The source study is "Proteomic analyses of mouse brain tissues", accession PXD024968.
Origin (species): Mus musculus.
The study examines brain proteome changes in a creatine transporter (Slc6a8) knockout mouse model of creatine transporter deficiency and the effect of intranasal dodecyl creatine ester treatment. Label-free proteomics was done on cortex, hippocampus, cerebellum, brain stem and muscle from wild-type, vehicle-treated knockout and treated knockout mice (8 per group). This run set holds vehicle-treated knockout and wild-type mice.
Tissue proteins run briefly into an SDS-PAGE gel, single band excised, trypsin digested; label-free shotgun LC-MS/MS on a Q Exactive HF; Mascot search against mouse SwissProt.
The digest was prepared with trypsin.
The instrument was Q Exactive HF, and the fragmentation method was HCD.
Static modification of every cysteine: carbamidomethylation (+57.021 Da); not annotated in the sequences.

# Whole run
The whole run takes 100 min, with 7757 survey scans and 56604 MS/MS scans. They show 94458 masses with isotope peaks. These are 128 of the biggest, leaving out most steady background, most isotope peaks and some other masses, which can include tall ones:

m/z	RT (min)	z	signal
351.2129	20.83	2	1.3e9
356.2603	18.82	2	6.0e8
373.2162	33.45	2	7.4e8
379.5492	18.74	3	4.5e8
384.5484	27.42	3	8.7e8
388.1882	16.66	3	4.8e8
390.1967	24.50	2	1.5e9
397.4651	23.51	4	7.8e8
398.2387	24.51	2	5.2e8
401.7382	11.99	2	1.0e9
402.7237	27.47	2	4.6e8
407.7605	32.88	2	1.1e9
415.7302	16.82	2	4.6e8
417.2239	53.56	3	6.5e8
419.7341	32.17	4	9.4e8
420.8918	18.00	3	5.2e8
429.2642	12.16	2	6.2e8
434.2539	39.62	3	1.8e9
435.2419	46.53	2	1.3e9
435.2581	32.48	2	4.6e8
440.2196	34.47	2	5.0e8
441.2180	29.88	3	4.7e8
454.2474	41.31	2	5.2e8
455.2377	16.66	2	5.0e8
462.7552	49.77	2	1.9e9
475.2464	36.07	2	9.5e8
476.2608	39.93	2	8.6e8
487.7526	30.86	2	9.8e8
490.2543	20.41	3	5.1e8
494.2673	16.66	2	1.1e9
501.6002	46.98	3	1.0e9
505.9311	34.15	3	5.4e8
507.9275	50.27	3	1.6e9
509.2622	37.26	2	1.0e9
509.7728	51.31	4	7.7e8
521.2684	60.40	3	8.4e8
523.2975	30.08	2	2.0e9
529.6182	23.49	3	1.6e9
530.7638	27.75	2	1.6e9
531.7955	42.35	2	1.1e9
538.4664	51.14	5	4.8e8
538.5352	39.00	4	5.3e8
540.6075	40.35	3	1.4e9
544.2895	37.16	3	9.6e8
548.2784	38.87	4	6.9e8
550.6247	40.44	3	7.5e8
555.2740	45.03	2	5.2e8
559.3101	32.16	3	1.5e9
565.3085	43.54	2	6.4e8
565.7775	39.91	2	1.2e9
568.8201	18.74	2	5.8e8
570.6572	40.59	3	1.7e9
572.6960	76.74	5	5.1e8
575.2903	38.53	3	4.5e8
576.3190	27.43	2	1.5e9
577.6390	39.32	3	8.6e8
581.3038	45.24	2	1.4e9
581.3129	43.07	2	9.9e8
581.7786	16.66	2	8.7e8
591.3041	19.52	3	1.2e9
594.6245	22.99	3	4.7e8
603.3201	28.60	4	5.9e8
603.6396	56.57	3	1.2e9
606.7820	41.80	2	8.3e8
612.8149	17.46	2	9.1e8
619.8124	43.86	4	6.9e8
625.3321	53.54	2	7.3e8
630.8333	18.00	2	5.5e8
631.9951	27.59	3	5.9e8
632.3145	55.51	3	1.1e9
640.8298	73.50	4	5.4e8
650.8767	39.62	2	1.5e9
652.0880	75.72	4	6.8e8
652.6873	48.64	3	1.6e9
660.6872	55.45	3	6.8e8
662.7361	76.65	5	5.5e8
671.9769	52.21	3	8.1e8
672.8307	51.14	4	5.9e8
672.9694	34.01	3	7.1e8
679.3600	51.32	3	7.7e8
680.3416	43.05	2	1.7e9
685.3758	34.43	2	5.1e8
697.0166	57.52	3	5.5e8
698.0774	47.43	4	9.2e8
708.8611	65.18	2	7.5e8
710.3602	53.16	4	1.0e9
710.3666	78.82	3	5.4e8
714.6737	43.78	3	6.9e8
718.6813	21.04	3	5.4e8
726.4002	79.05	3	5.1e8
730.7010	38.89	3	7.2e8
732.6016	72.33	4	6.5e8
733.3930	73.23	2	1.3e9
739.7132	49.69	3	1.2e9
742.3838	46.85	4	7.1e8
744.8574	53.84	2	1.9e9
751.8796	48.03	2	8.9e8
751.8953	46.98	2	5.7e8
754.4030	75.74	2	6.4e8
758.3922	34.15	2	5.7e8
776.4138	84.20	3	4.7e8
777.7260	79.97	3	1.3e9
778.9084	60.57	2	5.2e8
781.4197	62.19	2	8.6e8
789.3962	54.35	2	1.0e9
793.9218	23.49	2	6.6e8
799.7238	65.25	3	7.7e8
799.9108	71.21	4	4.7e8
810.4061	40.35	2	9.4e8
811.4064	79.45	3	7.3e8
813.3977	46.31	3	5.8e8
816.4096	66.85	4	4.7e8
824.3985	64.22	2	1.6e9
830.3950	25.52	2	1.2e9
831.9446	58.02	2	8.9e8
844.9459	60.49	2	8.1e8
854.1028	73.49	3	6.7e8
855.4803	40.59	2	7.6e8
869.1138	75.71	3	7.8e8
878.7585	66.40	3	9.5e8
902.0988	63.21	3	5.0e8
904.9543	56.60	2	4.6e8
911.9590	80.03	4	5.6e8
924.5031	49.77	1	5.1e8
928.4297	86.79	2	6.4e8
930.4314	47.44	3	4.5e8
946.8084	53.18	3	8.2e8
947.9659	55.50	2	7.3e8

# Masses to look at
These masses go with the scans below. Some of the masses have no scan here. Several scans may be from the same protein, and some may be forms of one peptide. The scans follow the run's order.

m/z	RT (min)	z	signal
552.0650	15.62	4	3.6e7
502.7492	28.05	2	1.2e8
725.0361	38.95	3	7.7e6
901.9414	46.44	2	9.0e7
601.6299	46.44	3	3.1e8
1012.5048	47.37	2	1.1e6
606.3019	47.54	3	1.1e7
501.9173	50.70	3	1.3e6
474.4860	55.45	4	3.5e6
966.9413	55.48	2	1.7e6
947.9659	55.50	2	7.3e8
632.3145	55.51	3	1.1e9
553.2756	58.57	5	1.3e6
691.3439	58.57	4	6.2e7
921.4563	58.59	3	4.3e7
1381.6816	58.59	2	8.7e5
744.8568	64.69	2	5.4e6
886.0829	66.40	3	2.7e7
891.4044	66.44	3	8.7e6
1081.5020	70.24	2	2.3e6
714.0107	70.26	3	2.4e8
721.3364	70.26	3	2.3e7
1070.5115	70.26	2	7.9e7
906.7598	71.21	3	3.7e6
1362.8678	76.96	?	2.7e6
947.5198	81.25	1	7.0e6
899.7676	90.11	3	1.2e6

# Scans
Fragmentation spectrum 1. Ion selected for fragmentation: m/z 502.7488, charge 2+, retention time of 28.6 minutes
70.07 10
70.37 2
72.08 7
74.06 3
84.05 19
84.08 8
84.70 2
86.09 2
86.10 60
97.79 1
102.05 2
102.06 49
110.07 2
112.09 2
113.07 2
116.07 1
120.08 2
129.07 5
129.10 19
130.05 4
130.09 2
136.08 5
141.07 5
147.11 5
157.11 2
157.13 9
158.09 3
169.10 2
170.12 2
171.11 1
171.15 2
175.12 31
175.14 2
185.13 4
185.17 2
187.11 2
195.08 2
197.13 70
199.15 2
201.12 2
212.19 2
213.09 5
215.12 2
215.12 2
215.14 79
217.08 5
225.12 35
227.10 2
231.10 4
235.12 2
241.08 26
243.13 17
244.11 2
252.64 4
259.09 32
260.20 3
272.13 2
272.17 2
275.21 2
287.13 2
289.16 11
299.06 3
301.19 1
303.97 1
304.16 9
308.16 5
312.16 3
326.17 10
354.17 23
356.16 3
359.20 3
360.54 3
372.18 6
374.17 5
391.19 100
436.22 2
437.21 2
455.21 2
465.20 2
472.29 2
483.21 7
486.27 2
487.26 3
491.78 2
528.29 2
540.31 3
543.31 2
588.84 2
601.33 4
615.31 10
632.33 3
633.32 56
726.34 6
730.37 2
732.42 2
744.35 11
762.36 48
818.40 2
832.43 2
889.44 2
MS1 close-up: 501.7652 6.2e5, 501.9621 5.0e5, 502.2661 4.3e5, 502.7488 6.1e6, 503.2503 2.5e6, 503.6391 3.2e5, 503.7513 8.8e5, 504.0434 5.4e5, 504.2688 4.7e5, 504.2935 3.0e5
Interpretation: ELEEISER
Est. probability: 50%
Alternative assignments: ELEELSER - 50%
The sequence fits with Ile and with Leu.
Fragment assignments (top candidate):
- 391.19: y3
- 215.14: a2
- 86.10: immonium L/I
- 633.32: y5
- 102.06: a1
- 762.36: y6
- 225.12: b2-H2O
- 259.09: internal-EE
- 175.12: y1
- 241.08: internal-EE-H2O
- 354.17: b3-H2O
- 84.05: immonium E-H2O
- 243.13: b2
- 744.35: y6-H2O
- 615.31: y5-H2O
- 304.16: y2
- 483.21: b4-H2O
- 372.18: b3
- 374.17: y3-NH3
- 308.16: y5-H2O^2
- 217.08: internal-SE
- 231.10: internal-EE-CO
- 252.64: y4^2
- 158.09: y1-NH3
- 287.13: y2-NH3
- 201.12: internal-IS
- 112.09: immonium R-NH3
- 157.11: y1-H2O

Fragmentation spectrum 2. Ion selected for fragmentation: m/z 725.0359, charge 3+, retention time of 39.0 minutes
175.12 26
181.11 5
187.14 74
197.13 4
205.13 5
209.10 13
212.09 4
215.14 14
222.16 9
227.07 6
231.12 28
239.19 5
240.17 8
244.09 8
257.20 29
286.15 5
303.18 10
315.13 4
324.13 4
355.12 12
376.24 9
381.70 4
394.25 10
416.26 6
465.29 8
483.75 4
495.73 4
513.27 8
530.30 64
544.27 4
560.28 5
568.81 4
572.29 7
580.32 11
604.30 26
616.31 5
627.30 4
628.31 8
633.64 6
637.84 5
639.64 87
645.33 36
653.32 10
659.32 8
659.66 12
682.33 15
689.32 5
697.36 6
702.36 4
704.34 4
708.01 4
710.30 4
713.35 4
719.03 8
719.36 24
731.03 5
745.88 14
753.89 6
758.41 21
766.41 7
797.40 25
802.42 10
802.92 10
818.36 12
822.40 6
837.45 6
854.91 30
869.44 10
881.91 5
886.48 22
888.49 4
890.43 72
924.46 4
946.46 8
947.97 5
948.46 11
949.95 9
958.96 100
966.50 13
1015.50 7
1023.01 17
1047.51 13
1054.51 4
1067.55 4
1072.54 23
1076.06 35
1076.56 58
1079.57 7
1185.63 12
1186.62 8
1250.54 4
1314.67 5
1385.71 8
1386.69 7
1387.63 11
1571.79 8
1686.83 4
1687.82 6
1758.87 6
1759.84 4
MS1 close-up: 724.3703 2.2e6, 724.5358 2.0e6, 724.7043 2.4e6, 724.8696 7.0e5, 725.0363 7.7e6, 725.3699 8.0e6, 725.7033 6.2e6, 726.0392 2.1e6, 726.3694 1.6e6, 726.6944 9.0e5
Interpretation: KKHADSVAELGEQIDNLQR plus a sodium ion in place of a proton (+21.982 Da), site not determined
Est. probability: 90%
Alternative assignments: none close
Fragment assignments:
- 958.96: y17^2
- 639.64: y17^3
- 890.43: y16^2
- 530.30: y4
- 645.33: y5
- 854.91: y15^2
- 257.20: b2
- 604.30: y10^2
- 175.12: y1
- 797.40: y14^2
- 719.36: p-NH3^3
- 886.48: y7
- 758.41: y6
- 1023.01: y18^2
- 682.33: y18^3
- 209.10: internal-HA
- 966.50: b9
- 580.32: b5
- 394.25: b3
- 869.44: y7-NH3
- 303.18: y2
- 376.24: b3-H2O
- 949.95: y17-H2O^2
- 628.31: y5-NH3
- 719.03: p-H2O^3
- 240.17: b2-NH3
- 513.27: y4-NH3
- 465.29: b4
- 766.41: b7
- 1079.57: b10
- 416.26: y3
- 837.45: b8
- 822.40: b15^2
- 753.89: y13^2
- 881.91: y16-NH3^2
- 239.19: b2-H2O
- 181.11: internal-HA-CO
- 286.15: y2-NH3
- 704.34: y12^2
- 483.75: b9^2
- 324.13: internal-HAD
- 568.81: b11^2

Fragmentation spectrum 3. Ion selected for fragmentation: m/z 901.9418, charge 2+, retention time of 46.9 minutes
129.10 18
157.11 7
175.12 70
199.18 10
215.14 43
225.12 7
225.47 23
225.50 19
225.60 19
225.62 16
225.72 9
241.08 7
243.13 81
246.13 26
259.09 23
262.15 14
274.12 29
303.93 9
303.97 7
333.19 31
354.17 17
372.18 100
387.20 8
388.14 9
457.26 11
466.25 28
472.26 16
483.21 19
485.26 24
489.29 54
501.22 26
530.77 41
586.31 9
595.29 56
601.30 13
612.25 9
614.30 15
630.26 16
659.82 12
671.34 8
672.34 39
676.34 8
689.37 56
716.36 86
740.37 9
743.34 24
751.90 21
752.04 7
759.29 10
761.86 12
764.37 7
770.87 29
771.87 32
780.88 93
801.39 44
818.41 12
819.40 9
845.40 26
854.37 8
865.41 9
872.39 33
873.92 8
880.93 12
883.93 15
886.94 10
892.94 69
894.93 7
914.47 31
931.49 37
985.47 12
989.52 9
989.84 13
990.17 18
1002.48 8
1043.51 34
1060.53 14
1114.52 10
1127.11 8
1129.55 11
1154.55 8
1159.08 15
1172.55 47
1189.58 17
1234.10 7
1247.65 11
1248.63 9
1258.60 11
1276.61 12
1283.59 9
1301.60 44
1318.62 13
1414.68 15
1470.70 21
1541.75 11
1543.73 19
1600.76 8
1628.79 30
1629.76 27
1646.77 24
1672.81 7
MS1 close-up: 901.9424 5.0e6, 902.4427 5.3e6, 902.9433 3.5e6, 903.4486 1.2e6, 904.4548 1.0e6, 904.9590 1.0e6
Interpretation: IEELEEEIEAERASR
Est. probability: 99%
Alternative assignments: none close
Fragment assignments:
- 372.18: b3
- 780.88: y13^2
- 716.36: y12^2
- 243.13: b2
- 175.12: y1
- 892.94: p-H2O^2
- 595.29: y10^2
- 689.37: y6
- 489.29: y4
- 1172.55: y10-NH3
- 1301.60: y11-NH3
- 801.39: y7-NH3
- 215.14: a2
- 530.77: y9^2
- 672.34: y6-NH3
- 931.49: y8
- 1043.51: y9-NH3
- 872.39: b7
- 771.87: y13-H2O^2
- 333.19: y3
- 914.47: y8-NH3
- 466.25: y8^2
- 845.40: y14^2
- 501.22: internal-EELE
- 485.26: b4
- 743.34: b6
- 259.09: internal-EE
- 1470.70: b12
- 1543.73: y13-NH3
- 354.17: b3-H2O
- 1189.58: y10
- 472.26: y4-NH3
- 614.30: b5
- 1414.68: y12-NH3
- 1060.53: y9
- 262.15: y2
- 1318.62: y11
- 601.30: y5-NH3
- 818.41: y7
- 659.82: y11^2
- 985.47: b8
- 1541.75: b13
- 457.26: a4
- 1114.52: b9
- 586.31: a5
- 388.14: internal-EEE
- 854.37: b7-H2O
- 241.08: internal-EE-H2O
- 157.11: y1-H2O
- 225.12: b2-H2O

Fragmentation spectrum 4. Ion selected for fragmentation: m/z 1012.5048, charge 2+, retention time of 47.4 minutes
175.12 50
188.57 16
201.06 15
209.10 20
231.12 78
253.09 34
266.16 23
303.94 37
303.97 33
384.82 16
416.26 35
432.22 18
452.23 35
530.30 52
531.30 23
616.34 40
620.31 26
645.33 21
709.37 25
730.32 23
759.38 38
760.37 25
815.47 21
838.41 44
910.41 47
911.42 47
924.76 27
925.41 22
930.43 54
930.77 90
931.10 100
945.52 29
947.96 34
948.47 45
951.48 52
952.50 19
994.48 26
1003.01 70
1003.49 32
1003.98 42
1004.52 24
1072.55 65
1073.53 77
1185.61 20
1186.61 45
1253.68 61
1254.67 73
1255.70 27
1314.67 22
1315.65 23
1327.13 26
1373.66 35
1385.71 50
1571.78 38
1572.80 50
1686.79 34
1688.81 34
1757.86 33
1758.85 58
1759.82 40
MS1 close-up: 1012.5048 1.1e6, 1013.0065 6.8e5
Interpretation: KHADSVAELGEQ(+0.98)IDNLQR
Est. probability: 40%
Alternative assignments: KHADSVAELGEQIDNLQR selected as M+1 - 30%; KHADSVAELGEQIDN(+0.98)LQR - 25%
Fragment assignments (top candidate):
- 1073.53: y9
- 1758.85: y16
- 530.30: y4
- 951.48: b9
- 175.12: y1
- 1572.80: y14
- 948.47: y17^2
- 1186.61: y10
- 838.41: b8
- 1003.98: p-NH3^2
- 452.23: b4
- 416.26: y3
- 1003.49: p-H2O^2
- 620.31: b6-H2O
- 709.37: b7
- 266.16: b2
- 1315.65: y11
- 645.33: y5

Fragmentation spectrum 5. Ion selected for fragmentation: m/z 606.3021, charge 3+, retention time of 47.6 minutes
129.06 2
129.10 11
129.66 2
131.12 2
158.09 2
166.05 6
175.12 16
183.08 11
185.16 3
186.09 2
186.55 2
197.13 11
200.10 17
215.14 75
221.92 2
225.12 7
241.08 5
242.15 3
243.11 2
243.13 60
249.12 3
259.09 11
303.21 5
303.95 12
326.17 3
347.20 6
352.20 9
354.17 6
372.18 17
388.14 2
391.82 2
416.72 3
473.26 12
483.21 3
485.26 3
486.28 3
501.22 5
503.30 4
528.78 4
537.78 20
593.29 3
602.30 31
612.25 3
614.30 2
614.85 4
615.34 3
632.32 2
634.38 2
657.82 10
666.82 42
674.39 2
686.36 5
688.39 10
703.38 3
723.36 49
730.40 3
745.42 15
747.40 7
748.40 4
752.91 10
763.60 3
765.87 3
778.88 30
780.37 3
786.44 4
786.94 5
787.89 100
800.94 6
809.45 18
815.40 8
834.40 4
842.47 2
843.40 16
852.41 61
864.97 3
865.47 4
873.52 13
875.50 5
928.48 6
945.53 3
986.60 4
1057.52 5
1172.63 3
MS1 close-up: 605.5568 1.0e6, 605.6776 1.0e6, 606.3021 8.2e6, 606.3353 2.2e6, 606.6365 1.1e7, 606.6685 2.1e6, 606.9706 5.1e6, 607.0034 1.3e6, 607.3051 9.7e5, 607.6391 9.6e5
Interpretation: IEELEEEIEAERATR
Est. probability: 45%
Alternative assignments: IEELEEELEAERTAR - 45%
More than one sequence is compatible with the scan.
Fragment assignments (top candidate):
- 787.89: y13^2
- 215.14: a2
- 852.41: y14^2
- 243.13: b2
- 723.36: y12^2
- 666.82: y11^2
- 602.30: y10^2
- 778.88: y13-H2O^2
- 537.78: y9^2
- 372.18: b3
- 843.40: y14-H2O^2
- 175.12: y1
- 473.26: y8^2
- 259.09: internal-EE
- 657.82: y11-H2O^2
- 352.20: y6^2
- 815.40: y7-NH3
- 225.12: b2-H2O
- 928.48: y8-NH3
- 354.17: b3-H2O
- 347.20: y3
- 1057.52: y9-NH3
- 501.22: internal-EELE
- 241.08: internal-EE-H2O
- 686.36: y6-NH3
- 503.30: y4
- 528.78: y9-H2O^2
- 486.28: y4-NH3
- 593.29: y10-H2O^2
- 485.26: b4
- 703.38: y6
- 416.72: y7^2
- 158.09: y1-NH3
- 614.30: b5

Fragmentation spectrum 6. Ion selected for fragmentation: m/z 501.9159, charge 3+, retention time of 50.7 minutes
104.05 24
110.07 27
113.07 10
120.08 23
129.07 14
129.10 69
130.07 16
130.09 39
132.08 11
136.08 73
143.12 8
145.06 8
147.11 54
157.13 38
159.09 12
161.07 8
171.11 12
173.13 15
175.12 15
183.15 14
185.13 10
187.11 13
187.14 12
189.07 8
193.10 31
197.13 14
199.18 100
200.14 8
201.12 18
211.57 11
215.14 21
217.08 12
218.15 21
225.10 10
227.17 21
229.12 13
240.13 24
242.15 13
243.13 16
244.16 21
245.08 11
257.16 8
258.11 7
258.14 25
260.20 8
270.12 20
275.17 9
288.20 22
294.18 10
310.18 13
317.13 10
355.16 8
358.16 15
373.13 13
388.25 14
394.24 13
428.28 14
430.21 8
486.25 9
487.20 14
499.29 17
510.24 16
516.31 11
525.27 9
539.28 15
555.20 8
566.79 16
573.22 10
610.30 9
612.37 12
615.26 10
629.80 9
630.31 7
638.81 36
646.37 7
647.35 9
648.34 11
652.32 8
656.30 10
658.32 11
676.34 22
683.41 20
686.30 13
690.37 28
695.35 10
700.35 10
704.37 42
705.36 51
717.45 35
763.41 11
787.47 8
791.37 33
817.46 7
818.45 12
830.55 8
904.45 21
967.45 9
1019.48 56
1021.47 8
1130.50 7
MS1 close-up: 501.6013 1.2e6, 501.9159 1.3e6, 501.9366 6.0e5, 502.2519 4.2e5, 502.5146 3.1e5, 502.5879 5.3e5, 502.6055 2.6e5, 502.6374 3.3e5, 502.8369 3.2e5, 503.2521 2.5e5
Interpretation: IEDEQALGMQLQK selected as M+1
Est. probability: 45%
Alternative assignments: IEDEQALGMQ(+0.98)LQK - 15%; IEDEQ(+0.98)ALGMQLQK - 5%; none of these - 35%
Fragment assignments (top candidate):
- 129.10: y1-H2O
- 147.11: y1
- 704.37: y6
- 130.09: y1-NH3
- 258.14: y2-NH3
- 104.05: immonium M
- 215.14: a2
- 499.29: y4-NH3
- 243.13: b2
- 358.16: b3
- 487.20: b4
- 388.25: y3
- 686.30: b6
- 516.31: y4
- 615.26: b5
- 647.35: y5
- 275.17: y2
- 257.16: y2-H2O
- 817.46: y7

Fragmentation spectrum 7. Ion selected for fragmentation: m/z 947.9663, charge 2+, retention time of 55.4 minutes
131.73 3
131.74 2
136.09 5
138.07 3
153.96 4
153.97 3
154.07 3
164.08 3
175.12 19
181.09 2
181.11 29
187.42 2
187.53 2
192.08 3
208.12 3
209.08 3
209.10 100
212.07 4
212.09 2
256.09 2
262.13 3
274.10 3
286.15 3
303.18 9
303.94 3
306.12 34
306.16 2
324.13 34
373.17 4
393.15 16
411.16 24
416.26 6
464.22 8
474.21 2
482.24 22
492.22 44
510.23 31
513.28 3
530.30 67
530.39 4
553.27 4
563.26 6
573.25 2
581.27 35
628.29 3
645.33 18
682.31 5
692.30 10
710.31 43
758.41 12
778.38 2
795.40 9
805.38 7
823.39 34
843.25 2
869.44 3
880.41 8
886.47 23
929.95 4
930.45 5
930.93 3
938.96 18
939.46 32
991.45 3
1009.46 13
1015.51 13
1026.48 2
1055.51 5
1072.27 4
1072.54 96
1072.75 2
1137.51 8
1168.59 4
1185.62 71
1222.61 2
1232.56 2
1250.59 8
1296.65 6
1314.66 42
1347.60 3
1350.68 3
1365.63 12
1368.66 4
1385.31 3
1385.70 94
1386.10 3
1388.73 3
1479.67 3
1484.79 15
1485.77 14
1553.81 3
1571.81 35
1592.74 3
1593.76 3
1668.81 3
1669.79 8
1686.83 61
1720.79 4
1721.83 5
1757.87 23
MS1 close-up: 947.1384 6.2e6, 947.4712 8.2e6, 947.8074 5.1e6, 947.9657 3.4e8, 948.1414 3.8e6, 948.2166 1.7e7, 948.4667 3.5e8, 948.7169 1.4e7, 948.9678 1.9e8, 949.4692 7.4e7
Against scan 2, the neutral mass is about 278.17 Da lighter. Shared peaks include that scan's y1, y2, y3, y4, y5, y6 and y7.
Interpretation: HADSVAELGEQIDNLQR
Est. probability: 99%
Alternative assignments: none close
Fragment assignments:
- 209.10: b2
- 1072.54: y9
- 1385.70: y12
- 1185.62: y10
- 530.30: y4
- 1686.83: y15
- 492.22: b5-H2O
- 710.31: b7
- 1314.66: y11
- 581.27: b6
- 1571.81: y14
- 324.13: b3
- 306.12: b3-H2O
- 823.39: b8
- 939.46: p-NH3^2
- 510.23: b5
- 181.11: a2
- 411.16: b4
- 1757.87: y16
- 886.47: y7
- 482.24: a5
- 175.12: y1
- 645.33: y5
- 938.96: p-H2O^2
- 393.15: b4-H2O
- 1015.51: y8
- 1009.46: b10
- 758.41: y6
- 1365.63: b13
- 692.30: b7-H2O
- 303.18: y2
- 795.40: a8
- 1250.59: b12
- 1137.51: b11
- 880.41: b9
- 1669.79: y15-NH3
- 805.38: b8-H2O
- 416.26: y3
- 1296.65: y11-H2O
- 563.26: b6-H2O
- 682.31: a7
- 1055.51: y9-NH3
- 553.27: a6
- 1368.66: y12-NH3
- 1168.59: y10-NH3
- 373.17: internal-ADSV
- 869.44: y7-NH3
- 286.15: y2-NH3
- 513.28: y4-NH3
- 274.10: internal-ADS
- 1347.60: b13-H2O
- 1479.67: b14
- 1668.81: y15-H2O
- 991.45: b10-H2O
- 1222.61: a12
- 256.09: internal-ADS-H2O

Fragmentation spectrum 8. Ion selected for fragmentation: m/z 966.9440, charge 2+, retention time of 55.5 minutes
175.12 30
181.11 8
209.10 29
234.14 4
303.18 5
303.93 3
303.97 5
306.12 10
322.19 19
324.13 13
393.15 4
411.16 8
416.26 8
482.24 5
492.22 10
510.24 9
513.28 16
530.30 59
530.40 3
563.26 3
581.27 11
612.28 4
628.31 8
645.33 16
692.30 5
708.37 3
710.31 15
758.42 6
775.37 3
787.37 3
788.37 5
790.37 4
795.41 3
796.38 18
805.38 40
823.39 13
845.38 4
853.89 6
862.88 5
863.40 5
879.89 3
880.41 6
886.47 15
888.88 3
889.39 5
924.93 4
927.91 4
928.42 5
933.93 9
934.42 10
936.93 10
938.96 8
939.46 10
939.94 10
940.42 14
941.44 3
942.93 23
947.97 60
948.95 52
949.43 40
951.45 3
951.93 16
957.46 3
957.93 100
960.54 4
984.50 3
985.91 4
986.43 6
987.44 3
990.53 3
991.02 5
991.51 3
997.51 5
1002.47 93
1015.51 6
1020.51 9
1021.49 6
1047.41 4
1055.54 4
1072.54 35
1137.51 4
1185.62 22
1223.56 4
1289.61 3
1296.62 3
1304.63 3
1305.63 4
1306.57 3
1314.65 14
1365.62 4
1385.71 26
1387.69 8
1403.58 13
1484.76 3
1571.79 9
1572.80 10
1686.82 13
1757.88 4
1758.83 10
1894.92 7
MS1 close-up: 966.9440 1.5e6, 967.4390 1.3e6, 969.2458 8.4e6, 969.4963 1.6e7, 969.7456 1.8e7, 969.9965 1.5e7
Interpretation: no peptide assigned

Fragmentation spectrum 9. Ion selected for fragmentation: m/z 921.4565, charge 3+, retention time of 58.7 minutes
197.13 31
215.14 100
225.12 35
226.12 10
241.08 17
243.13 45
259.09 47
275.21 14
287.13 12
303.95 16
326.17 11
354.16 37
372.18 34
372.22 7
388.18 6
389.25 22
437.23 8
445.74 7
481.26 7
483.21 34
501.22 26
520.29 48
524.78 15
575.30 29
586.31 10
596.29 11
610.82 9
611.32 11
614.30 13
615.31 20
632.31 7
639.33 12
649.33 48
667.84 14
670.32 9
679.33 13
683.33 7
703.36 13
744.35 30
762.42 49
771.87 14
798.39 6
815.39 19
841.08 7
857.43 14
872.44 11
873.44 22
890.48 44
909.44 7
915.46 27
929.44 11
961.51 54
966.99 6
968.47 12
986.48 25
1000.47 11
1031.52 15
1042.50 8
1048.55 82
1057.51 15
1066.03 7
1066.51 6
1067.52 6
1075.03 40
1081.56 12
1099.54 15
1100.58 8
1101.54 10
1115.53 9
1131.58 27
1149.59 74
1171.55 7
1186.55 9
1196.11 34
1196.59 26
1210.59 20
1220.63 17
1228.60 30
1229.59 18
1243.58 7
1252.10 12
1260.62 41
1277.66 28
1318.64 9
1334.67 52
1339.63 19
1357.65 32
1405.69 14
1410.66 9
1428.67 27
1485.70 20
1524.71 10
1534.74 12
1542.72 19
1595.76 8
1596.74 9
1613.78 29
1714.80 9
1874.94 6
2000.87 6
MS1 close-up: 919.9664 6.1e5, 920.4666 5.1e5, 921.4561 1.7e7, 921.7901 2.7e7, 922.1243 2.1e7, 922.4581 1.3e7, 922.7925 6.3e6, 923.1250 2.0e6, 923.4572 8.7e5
Interpretation: ELEEISERLEEAGGATSAQIEMNKK
Est. probability: 99%
Alternative assignments: none close
Fragment assignments:
- 215.14: a2
- 1048.55: y9
- 1149.59: y10
- 961.51: y8
- 1334.67: y13
- 762.42: y6
- 649.33: y5
- 520.29: y4
- 259.09: internal-EE
- 243.13: b2
- 890.48: y7
- 1260.62: y23^2
- 1075.03: y20^2
- 354.16: b3-H2O
- 225.12: b2-H2O
- 372.18: b3
- 483.21: b4-H2O
- 1196.11: y22^2
- 1357.65: b11
- 1228.60: b10
- 575.30: y10^2
- 1613.78: b15
- 1277.66: y12
- 1428.67: b12
- 1131.58: y21^2
- 915.46: p-H2O^3
- 501.22: b4
- 986.48: b8
- 873.44: y7-NH3
- 389.25: y3
- 1485.70: b13
- 1210.59: b10-H2O
- 1339.63: b11-H2O
- 1542.72: b14
- 1220.63: y11
- 241.08: internal-EE-H2O
- 1057.51: b20^2
- 1099.54: b9
- 1031.52: y19^2
- 524.78: y9^2
- 1405.69: y14
- 667.84: y13^2
- 275.21: y2
- 771.87: b14^2
- 614.30: b5
- 679.33: b11^2
- 703.36: y14^2
- 1081.56: b9-H2O
- 1252.10: y23-NH3^2
- 639.33: y12^2
- 968.47: b8-H2O
- 287.13: internal-SAQ
- 1534.74: y15
- 596.29: b5-H2O
- 611.32: y11^2+i
- 586.31: a5
- 1524.71: b14-H2O
- 670.32: b11-H2O^2
- 610.82: y11^2
- 1596.74: b15-NH3
- 1714.80: b16
- 1410.66: b12-H2O
- 437.23: y7-NH3^2
- 1595.76: b15-H2O
- 481.26: y8^2
- 632.31: y5-NH3
- 1066.03: y20-H2O^2
- 372.22: y3-NH3
- 683.33: b6-H2O
- 445.74: y7^2
- 798.39: b15-H2O^2
- 966.99: y18^2
- 1066.51: y20-NH3^2
- 388.18: internal-TSAQ

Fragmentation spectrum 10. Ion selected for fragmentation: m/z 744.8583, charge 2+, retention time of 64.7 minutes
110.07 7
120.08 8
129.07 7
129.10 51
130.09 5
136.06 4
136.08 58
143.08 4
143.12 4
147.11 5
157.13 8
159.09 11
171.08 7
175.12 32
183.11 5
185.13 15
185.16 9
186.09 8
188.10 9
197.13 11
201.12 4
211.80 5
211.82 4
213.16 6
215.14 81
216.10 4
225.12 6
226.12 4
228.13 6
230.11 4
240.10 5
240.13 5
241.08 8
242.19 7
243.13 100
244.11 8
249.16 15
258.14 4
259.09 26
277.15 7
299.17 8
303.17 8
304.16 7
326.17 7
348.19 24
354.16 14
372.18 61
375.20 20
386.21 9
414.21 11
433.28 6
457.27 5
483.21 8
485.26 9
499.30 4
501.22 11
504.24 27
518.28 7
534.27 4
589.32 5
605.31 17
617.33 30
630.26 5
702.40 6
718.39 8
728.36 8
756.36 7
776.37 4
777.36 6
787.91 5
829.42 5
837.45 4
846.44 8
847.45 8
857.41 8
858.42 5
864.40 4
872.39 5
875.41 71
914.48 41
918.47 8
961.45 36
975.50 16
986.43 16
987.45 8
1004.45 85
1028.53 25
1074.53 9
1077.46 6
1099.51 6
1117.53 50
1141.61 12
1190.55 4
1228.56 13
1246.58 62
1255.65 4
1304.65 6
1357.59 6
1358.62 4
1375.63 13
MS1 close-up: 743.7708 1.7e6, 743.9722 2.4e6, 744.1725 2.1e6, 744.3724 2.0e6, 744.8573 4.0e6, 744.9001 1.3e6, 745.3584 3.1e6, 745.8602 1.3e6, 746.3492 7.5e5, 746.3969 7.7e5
Interpretation: IEELEEEIEAER
Est. probability: 50%
Alternative assignments: IEELEEELEAER - 50%
The sequence fits with Ile and with Leu.
Fragment assignments (top candidate):
- 243.13: b2
- 1004.45: y8
- 215.14: a2
- 875.41: y7
- 1246.58: y10
- 372.18: b3
- 1117.53: y9
- 175.12: y1
- 617.33: y5
- 504.24: y4
- 259.09: internal-EE
- 375.20: y3
- 986.43: y8-H2O
- 354.16: b3-H2O
- 1375.63: y11
- 1228.56: y10-H2O
- 501.22: internal-EELE
- 485.26: b4
- 241.08: internal-EE-H2O
- 728.36: y6-H2O
- 857.41: y7-H2O
- 304.16: y2
- 225.12: b2-H2O
- 872.39: b7
- 457.27: a4

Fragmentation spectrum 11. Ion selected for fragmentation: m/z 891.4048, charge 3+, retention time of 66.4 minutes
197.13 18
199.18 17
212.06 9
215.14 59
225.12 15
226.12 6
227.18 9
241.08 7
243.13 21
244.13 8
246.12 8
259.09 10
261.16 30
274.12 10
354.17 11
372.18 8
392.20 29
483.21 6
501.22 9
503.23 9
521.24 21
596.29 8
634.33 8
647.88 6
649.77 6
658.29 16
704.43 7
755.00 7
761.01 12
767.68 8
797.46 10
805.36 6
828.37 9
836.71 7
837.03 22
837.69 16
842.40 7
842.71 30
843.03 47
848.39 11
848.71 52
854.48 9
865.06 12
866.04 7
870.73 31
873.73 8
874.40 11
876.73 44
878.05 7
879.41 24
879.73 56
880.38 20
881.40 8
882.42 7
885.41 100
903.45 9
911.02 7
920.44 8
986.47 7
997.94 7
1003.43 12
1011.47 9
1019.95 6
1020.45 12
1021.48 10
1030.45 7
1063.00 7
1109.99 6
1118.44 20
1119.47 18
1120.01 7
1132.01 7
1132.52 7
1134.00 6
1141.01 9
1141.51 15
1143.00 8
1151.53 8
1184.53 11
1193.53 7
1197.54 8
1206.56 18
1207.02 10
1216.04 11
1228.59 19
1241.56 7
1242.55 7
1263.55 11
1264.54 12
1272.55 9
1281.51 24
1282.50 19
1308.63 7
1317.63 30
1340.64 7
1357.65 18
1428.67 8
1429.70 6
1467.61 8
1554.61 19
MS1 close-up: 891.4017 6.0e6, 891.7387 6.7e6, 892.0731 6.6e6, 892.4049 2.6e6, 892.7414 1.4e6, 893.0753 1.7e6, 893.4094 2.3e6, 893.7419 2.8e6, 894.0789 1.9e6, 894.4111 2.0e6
Interpretation: no peptide assigned

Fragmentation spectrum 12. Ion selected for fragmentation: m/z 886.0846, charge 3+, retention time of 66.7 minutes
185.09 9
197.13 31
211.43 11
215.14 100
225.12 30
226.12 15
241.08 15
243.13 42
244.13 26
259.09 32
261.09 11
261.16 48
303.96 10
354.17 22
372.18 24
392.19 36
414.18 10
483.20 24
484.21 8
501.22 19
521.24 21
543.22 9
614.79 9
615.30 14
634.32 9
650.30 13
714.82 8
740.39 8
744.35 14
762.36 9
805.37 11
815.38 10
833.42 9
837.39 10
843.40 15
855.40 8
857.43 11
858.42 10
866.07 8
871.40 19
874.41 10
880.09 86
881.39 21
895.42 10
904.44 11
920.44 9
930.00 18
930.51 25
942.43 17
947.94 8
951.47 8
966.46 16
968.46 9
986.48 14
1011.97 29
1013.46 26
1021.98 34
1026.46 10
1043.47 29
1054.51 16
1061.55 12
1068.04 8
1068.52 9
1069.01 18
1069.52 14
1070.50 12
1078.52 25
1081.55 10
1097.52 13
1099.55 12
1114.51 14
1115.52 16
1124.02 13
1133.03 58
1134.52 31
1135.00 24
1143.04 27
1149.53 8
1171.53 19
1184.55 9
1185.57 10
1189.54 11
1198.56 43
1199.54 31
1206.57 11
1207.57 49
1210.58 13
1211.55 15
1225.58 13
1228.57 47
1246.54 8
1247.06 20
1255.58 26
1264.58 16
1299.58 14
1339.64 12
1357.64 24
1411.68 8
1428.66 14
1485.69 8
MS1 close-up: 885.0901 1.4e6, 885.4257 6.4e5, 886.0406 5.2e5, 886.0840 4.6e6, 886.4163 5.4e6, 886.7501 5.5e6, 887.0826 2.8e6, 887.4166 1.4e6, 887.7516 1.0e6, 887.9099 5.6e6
Interpretation: no reliable match

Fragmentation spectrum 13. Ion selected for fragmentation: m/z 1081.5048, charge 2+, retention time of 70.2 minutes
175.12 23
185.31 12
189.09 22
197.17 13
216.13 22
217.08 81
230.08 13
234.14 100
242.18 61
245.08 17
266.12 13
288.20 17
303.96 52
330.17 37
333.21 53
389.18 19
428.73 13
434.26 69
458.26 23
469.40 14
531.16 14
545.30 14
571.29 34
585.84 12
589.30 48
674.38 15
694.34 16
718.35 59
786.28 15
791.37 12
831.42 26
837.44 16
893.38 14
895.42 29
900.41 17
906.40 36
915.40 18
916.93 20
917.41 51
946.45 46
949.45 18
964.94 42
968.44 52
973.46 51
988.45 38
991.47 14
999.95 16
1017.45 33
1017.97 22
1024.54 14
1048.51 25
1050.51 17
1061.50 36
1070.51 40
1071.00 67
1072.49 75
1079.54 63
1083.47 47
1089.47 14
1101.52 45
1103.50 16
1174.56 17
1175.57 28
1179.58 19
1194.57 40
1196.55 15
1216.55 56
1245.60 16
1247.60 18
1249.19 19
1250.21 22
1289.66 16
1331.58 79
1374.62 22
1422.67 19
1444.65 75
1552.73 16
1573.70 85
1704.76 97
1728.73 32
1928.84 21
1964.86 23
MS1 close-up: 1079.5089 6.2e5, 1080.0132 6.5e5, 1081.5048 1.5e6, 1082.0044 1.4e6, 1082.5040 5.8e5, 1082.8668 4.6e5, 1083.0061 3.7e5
Interpretation: SELKMEIDDLASNMETVSK with a sodium ion in place of a proton (+21.982 Da) (unlocalised)
Est. probability: 90%
Alternative assignments: none close
Fragment assignments:
- 234.14: y2
- 1704.76: y15
- 1573.70: y14
- 217.08: b2
- 1331.58: y12
- 1444.65: y13
- 1072.49: p-H2O^2
- 434.26: y4
- 718.35: b6
- 1216.55: y11
- 333.21: y3
- 917.41: y8
- 973.46: y17^2
- 589.30: b5
- 946.45: b8
- 1101.52: y10
- 964.94: b17^2
- 988.45: y9
- 330.17: b3
- 906.40: b16-H2O^2
- 571.29: b5-H2O
- 1728.73: b15
- 831.42: b7
- 458.26: b4
- 189.09: a2
- 216.13: y2-H2O
- 1928.84: b17
- 916.93: y16^2
- 389.18: internal-KME
- 915.40: b16^2
- 1174.56: b10
- 1245.60: b11

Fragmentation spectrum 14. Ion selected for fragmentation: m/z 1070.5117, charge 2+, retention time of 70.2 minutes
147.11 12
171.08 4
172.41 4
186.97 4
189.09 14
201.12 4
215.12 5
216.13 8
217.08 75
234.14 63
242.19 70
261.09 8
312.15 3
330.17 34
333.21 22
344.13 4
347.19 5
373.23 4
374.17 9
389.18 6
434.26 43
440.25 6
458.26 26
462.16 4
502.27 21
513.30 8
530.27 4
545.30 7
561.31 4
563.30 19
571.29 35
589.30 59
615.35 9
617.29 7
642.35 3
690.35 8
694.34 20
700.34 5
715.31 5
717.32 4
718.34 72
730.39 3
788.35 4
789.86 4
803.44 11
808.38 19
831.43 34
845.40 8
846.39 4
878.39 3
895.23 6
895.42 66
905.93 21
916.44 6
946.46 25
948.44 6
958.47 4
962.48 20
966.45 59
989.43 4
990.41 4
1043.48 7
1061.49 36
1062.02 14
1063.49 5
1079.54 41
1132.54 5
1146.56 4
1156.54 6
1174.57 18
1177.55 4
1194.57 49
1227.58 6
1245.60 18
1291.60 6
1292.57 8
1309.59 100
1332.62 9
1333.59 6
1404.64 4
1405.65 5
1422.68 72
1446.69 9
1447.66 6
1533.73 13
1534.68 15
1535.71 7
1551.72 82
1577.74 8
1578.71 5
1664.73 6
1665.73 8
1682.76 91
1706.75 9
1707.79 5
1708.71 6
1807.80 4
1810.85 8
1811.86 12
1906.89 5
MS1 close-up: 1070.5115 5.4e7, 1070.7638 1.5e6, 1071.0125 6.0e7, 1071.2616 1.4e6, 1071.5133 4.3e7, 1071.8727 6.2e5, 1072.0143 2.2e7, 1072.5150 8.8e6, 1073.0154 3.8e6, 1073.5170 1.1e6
Relative to scan 13, this peptide measures about 21.99 Da lighter. Shared peaks include scan 13's b6, b7, b8, b10, b11, y2, y3 and y4. Moved by the same mass: that scan's b15 to 1706.75, b17 to 1906.89, y8 to 895.42, y9 to 966.45, y10 to 1079.54.
Interpretation: SELKMEIDDLASNMETVSK
Est. probability: 99%
Alternative assignments: none close
Fragment assignments:
- 1309.59: y12
- 1682.76: y15
- 1551.72: y14
- 217.08: b2
- 1422.68: y13
- 718.34: b6
- 242.19: internal-LK
- 895.42: y8
- 234.14: y2
- 589.30: b5
- 966.45: y9
- 1194.57: y11
- 434.26: y4
- 1079.54: y10
- 1061.49: b9
- 571.29: b5-H2O
- 831.43: b7
- 330.17: b3
- 458.26: b4
- 946.46: b8
- 333.21: y3
- 502.27: internal-ELKM
- 905.93: y16^2
- 694.34: y6
- 962.48: y17^2
- 808.38: y7
- 563.30: y5
- 1245.60: b11
- 1174.57: b10
- 1534.68: y14-NH3
- 189.09: a2
- 1811.86: y16+i
- 147.11: y1
- 1706.75: b15
- 1446.69: b13
- 1332.62: b12
- 374.17: internal-MEI
- 690.35: a6
- 261.09: internal-ME
- 1810.85: y16
- 1665.73: y15-NH3
- 216.13: y2-H2O
- 1292.57: y12-NH3
- 545.30: y5-H2O
- 1227.58: b11-H2O
- 389.18: internal-KME
- 948.44: y9-H2O
- 1291.60: y12-H2O
- 1664.73: y15-H2O
- 1156.54: b10-H2O
- 440.25: b4-H2O
- 1906.89: b17
- 700.34: b6-H2O
- 1405.65: y13-NH3
- 201.12: internal-TV
- 1146.56: a10
- 1807.80: b16
- 462.16: internal-SNME
- 373.23: internal-LKM
- 561.31: a5
- 312.15: b3-H2O
- 878.39: y8-NH3

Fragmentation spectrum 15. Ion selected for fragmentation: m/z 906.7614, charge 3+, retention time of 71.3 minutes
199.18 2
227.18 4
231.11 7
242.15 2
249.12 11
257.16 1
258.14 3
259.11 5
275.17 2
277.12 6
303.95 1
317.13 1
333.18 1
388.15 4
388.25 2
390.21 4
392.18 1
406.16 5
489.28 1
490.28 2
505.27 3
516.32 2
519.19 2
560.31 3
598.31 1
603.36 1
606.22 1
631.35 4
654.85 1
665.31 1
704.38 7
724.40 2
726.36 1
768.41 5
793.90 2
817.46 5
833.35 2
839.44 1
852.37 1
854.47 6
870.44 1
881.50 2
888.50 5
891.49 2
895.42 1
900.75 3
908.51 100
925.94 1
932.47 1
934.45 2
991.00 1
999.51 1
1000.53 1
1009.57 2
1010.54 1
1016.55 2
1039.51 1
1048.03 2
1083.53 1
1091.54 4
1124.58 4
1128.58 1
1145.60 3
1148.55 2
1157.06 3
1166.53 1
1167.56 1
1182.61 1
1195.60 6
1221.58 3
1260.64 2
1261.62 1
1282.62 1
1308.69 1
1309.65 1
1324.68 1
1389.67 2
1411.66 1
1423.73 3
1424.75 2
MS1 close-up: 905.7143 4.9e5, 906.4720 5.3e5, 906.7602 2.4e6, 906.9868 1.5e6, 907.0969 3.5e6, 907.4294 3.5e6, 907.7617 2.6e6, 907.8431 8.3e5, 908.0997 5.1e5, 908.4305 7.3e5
Interpretation: no peptide assigned

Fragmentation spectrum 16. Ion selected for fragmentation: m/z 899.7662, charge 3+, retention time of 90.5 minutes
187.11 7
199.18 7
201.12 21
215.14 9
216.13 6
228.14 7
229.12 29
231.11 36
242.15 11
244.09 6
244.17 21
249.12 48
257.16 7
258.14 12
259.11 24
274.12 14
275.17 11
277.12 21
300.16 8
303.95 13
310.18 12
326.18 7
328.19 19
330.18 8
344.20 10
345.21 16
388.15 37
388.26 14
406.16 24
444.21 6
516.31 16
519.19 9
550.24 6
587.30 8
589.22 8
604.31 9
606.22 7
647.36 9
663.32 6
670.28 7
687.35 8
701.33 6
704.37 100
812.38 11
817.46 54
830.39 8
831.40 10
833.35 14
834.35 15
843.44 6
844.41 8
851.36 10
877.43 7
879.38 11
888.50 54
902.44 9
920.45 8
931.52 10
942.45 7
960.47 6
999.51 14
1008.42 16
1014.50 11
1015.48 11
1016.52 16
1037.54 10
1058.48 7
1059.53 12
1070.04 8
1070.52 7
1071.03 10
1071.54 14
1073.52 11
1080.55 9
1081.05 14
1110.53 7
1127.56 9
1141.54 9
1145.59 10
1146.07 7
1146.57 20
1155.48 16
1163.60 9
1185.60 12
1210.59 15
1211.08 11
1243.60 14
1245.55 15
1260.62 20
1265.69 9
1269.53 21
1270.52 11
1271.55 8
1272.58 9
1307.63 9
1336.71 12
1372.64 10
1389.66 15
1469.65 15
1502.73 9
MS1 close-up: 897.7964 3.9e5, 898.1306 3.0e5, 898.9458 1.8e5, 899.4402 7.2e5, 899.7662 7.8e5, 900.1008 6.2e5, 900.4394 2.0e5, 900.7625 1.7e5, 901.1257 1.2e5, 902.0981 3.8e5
Interpretation: EFEMSNLQSKIEDEQALGMQLQK selected as M+1
Est. probability: 85%
Alternative assignments: EFEMSNLQ(+0.98)SKIEDEQALGMQLQK - 5%
The 1 Da shift has two readings: isotope or deamidation.
Fragment assignments (top candidate):
- 704.37: y6
- 817.46: y7
- 888.50: y8
- 249.12: a2
- 388.15: b3-H2O
- 406.16: b3
- 259.11: b2-H2O
- 277.12: b2
- 1146.57: y20^2+i
- 1260.62: y11
- 516.31: y4
- 1210.59: y21^2
- 1389.66: y12
- 834.35: b7-H2O+i
- 388.26: y3
- 1243.60: y11-NH3
- 1071.54: y19-H2O^2
- 833.35: b7-H2O
- 1081.05: y19^2+i
- 258.14: y2-NH3
- 275.17: y2
- 242.15: internal-LQ
- 1145.59: y10
- 851.36: b7
- 1372.64: y12-NH3
- 519.19: b4-H2O
- 647.36: y5
- 1080.55: y19^2
- 1307.63: b11
- 687.35: y6-NH3
- 1146.07: y20^2
- 257.16: y2-H2O
- 606.22: b5-H2O
- 228.14: internal-NL
- 216.13: internal-SK

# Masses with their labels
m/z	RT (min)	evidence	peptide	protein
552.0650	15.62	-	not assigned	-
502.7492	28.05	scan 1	ELEEISER (I or L uncertain)	Myh4 (or a close relative)
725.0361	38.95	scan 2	KKHADSVAELGEQIDNLQR + a sodium ion in place of a proton (+21.982 Da) (site open)	Myh4 (or a close relative)
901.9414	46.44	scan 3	IEELEEEIEAERASR	Myh4 (or a close relative)
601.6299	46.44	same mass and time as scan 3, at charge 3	IEELEEEIEAERASR	Myh4 (or a close relative)
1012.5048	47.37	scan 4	KHADSVAELGEQ(+0.98)IDNLQR (modification uncertain)	Myh4 (or a close relative)
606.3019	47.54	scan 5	IEELEEEIEAERATR (only a guess)	Myh3, if the peptide is right
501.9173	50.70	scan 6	IEDEQALGMQLQK selected as M+1 (only a guess)	Myh4 (or a close relative), if the peptide is right
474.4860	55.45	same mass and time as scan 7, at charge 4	HADSVAELGEQIDNLQR	Myh4 (or a close relative)
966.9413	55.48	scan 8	not assigned	-
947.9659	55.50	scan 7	HADSVAELGEQIDNLQR	Myh4 (or a close relative)
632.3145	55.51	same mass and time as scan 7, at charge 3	HADSVAELGEQIDNLQR	Myh4 (or a close relative)
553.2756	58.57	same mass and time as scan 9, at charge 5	ELEEISERLEEAGGATSAQIEMNKK	Myh4 (or a close relative)
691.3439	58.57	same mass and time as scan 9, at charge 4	ELEEISERLEEAGGATSAQIEMNKK	Myh4 (or a close relative)
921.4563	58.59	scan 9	ELEEISERLEEAGGATSAQIEMNKK	Myh4 (or a close relative)
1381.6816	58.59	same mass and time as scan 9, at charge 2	ELEEISERLEEAGGATSAQIEMNKK	Myh4 (or a close relative)
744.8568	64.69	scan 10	IEELEEEIEAER (I or L uncertain)	Myh4 (or a close relative)
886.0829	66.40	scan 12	not assigned	-
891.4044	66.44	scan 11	not assigned	-
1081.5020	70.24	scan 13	SELKMEIDDLASNMETVSK with a sodium ion in place of a proton (+21.982 Da); the site is not settled	Myh4
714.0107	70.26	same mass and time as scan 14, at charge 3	SELKMEIDDLASNMETVSK	Myh4
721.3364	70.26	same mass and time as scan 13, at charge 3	SELKMEIDDLASNMETVSK with a sodium ion in place of a proton (+21.982 Da) (unlocalised)	Myh4
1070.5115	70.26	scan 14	SELKMEIDDLASNMETVSK	Myh4
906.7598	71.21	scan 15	not assigned	-
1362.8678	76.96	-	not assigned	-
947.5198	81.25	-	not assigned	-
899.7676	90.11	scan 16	EFEMSNLQSKIEDEQALGMQLQK selected as M+1	Myh4 (or a close relative)

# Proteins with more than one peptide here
- Scans 1, 2, 3, 4, 7, 9, 10, 13, 14 and 16: 9 peptides of Myosin-4 (Myh4, Q5SX39). These scans cover residues 1088-1110, 1119-1133, 1146-1170, 1198-1216 and 1226-1244 of its 1939 residues. 8 of the peptides could also come from a close relative. Scan 6 may belong here too.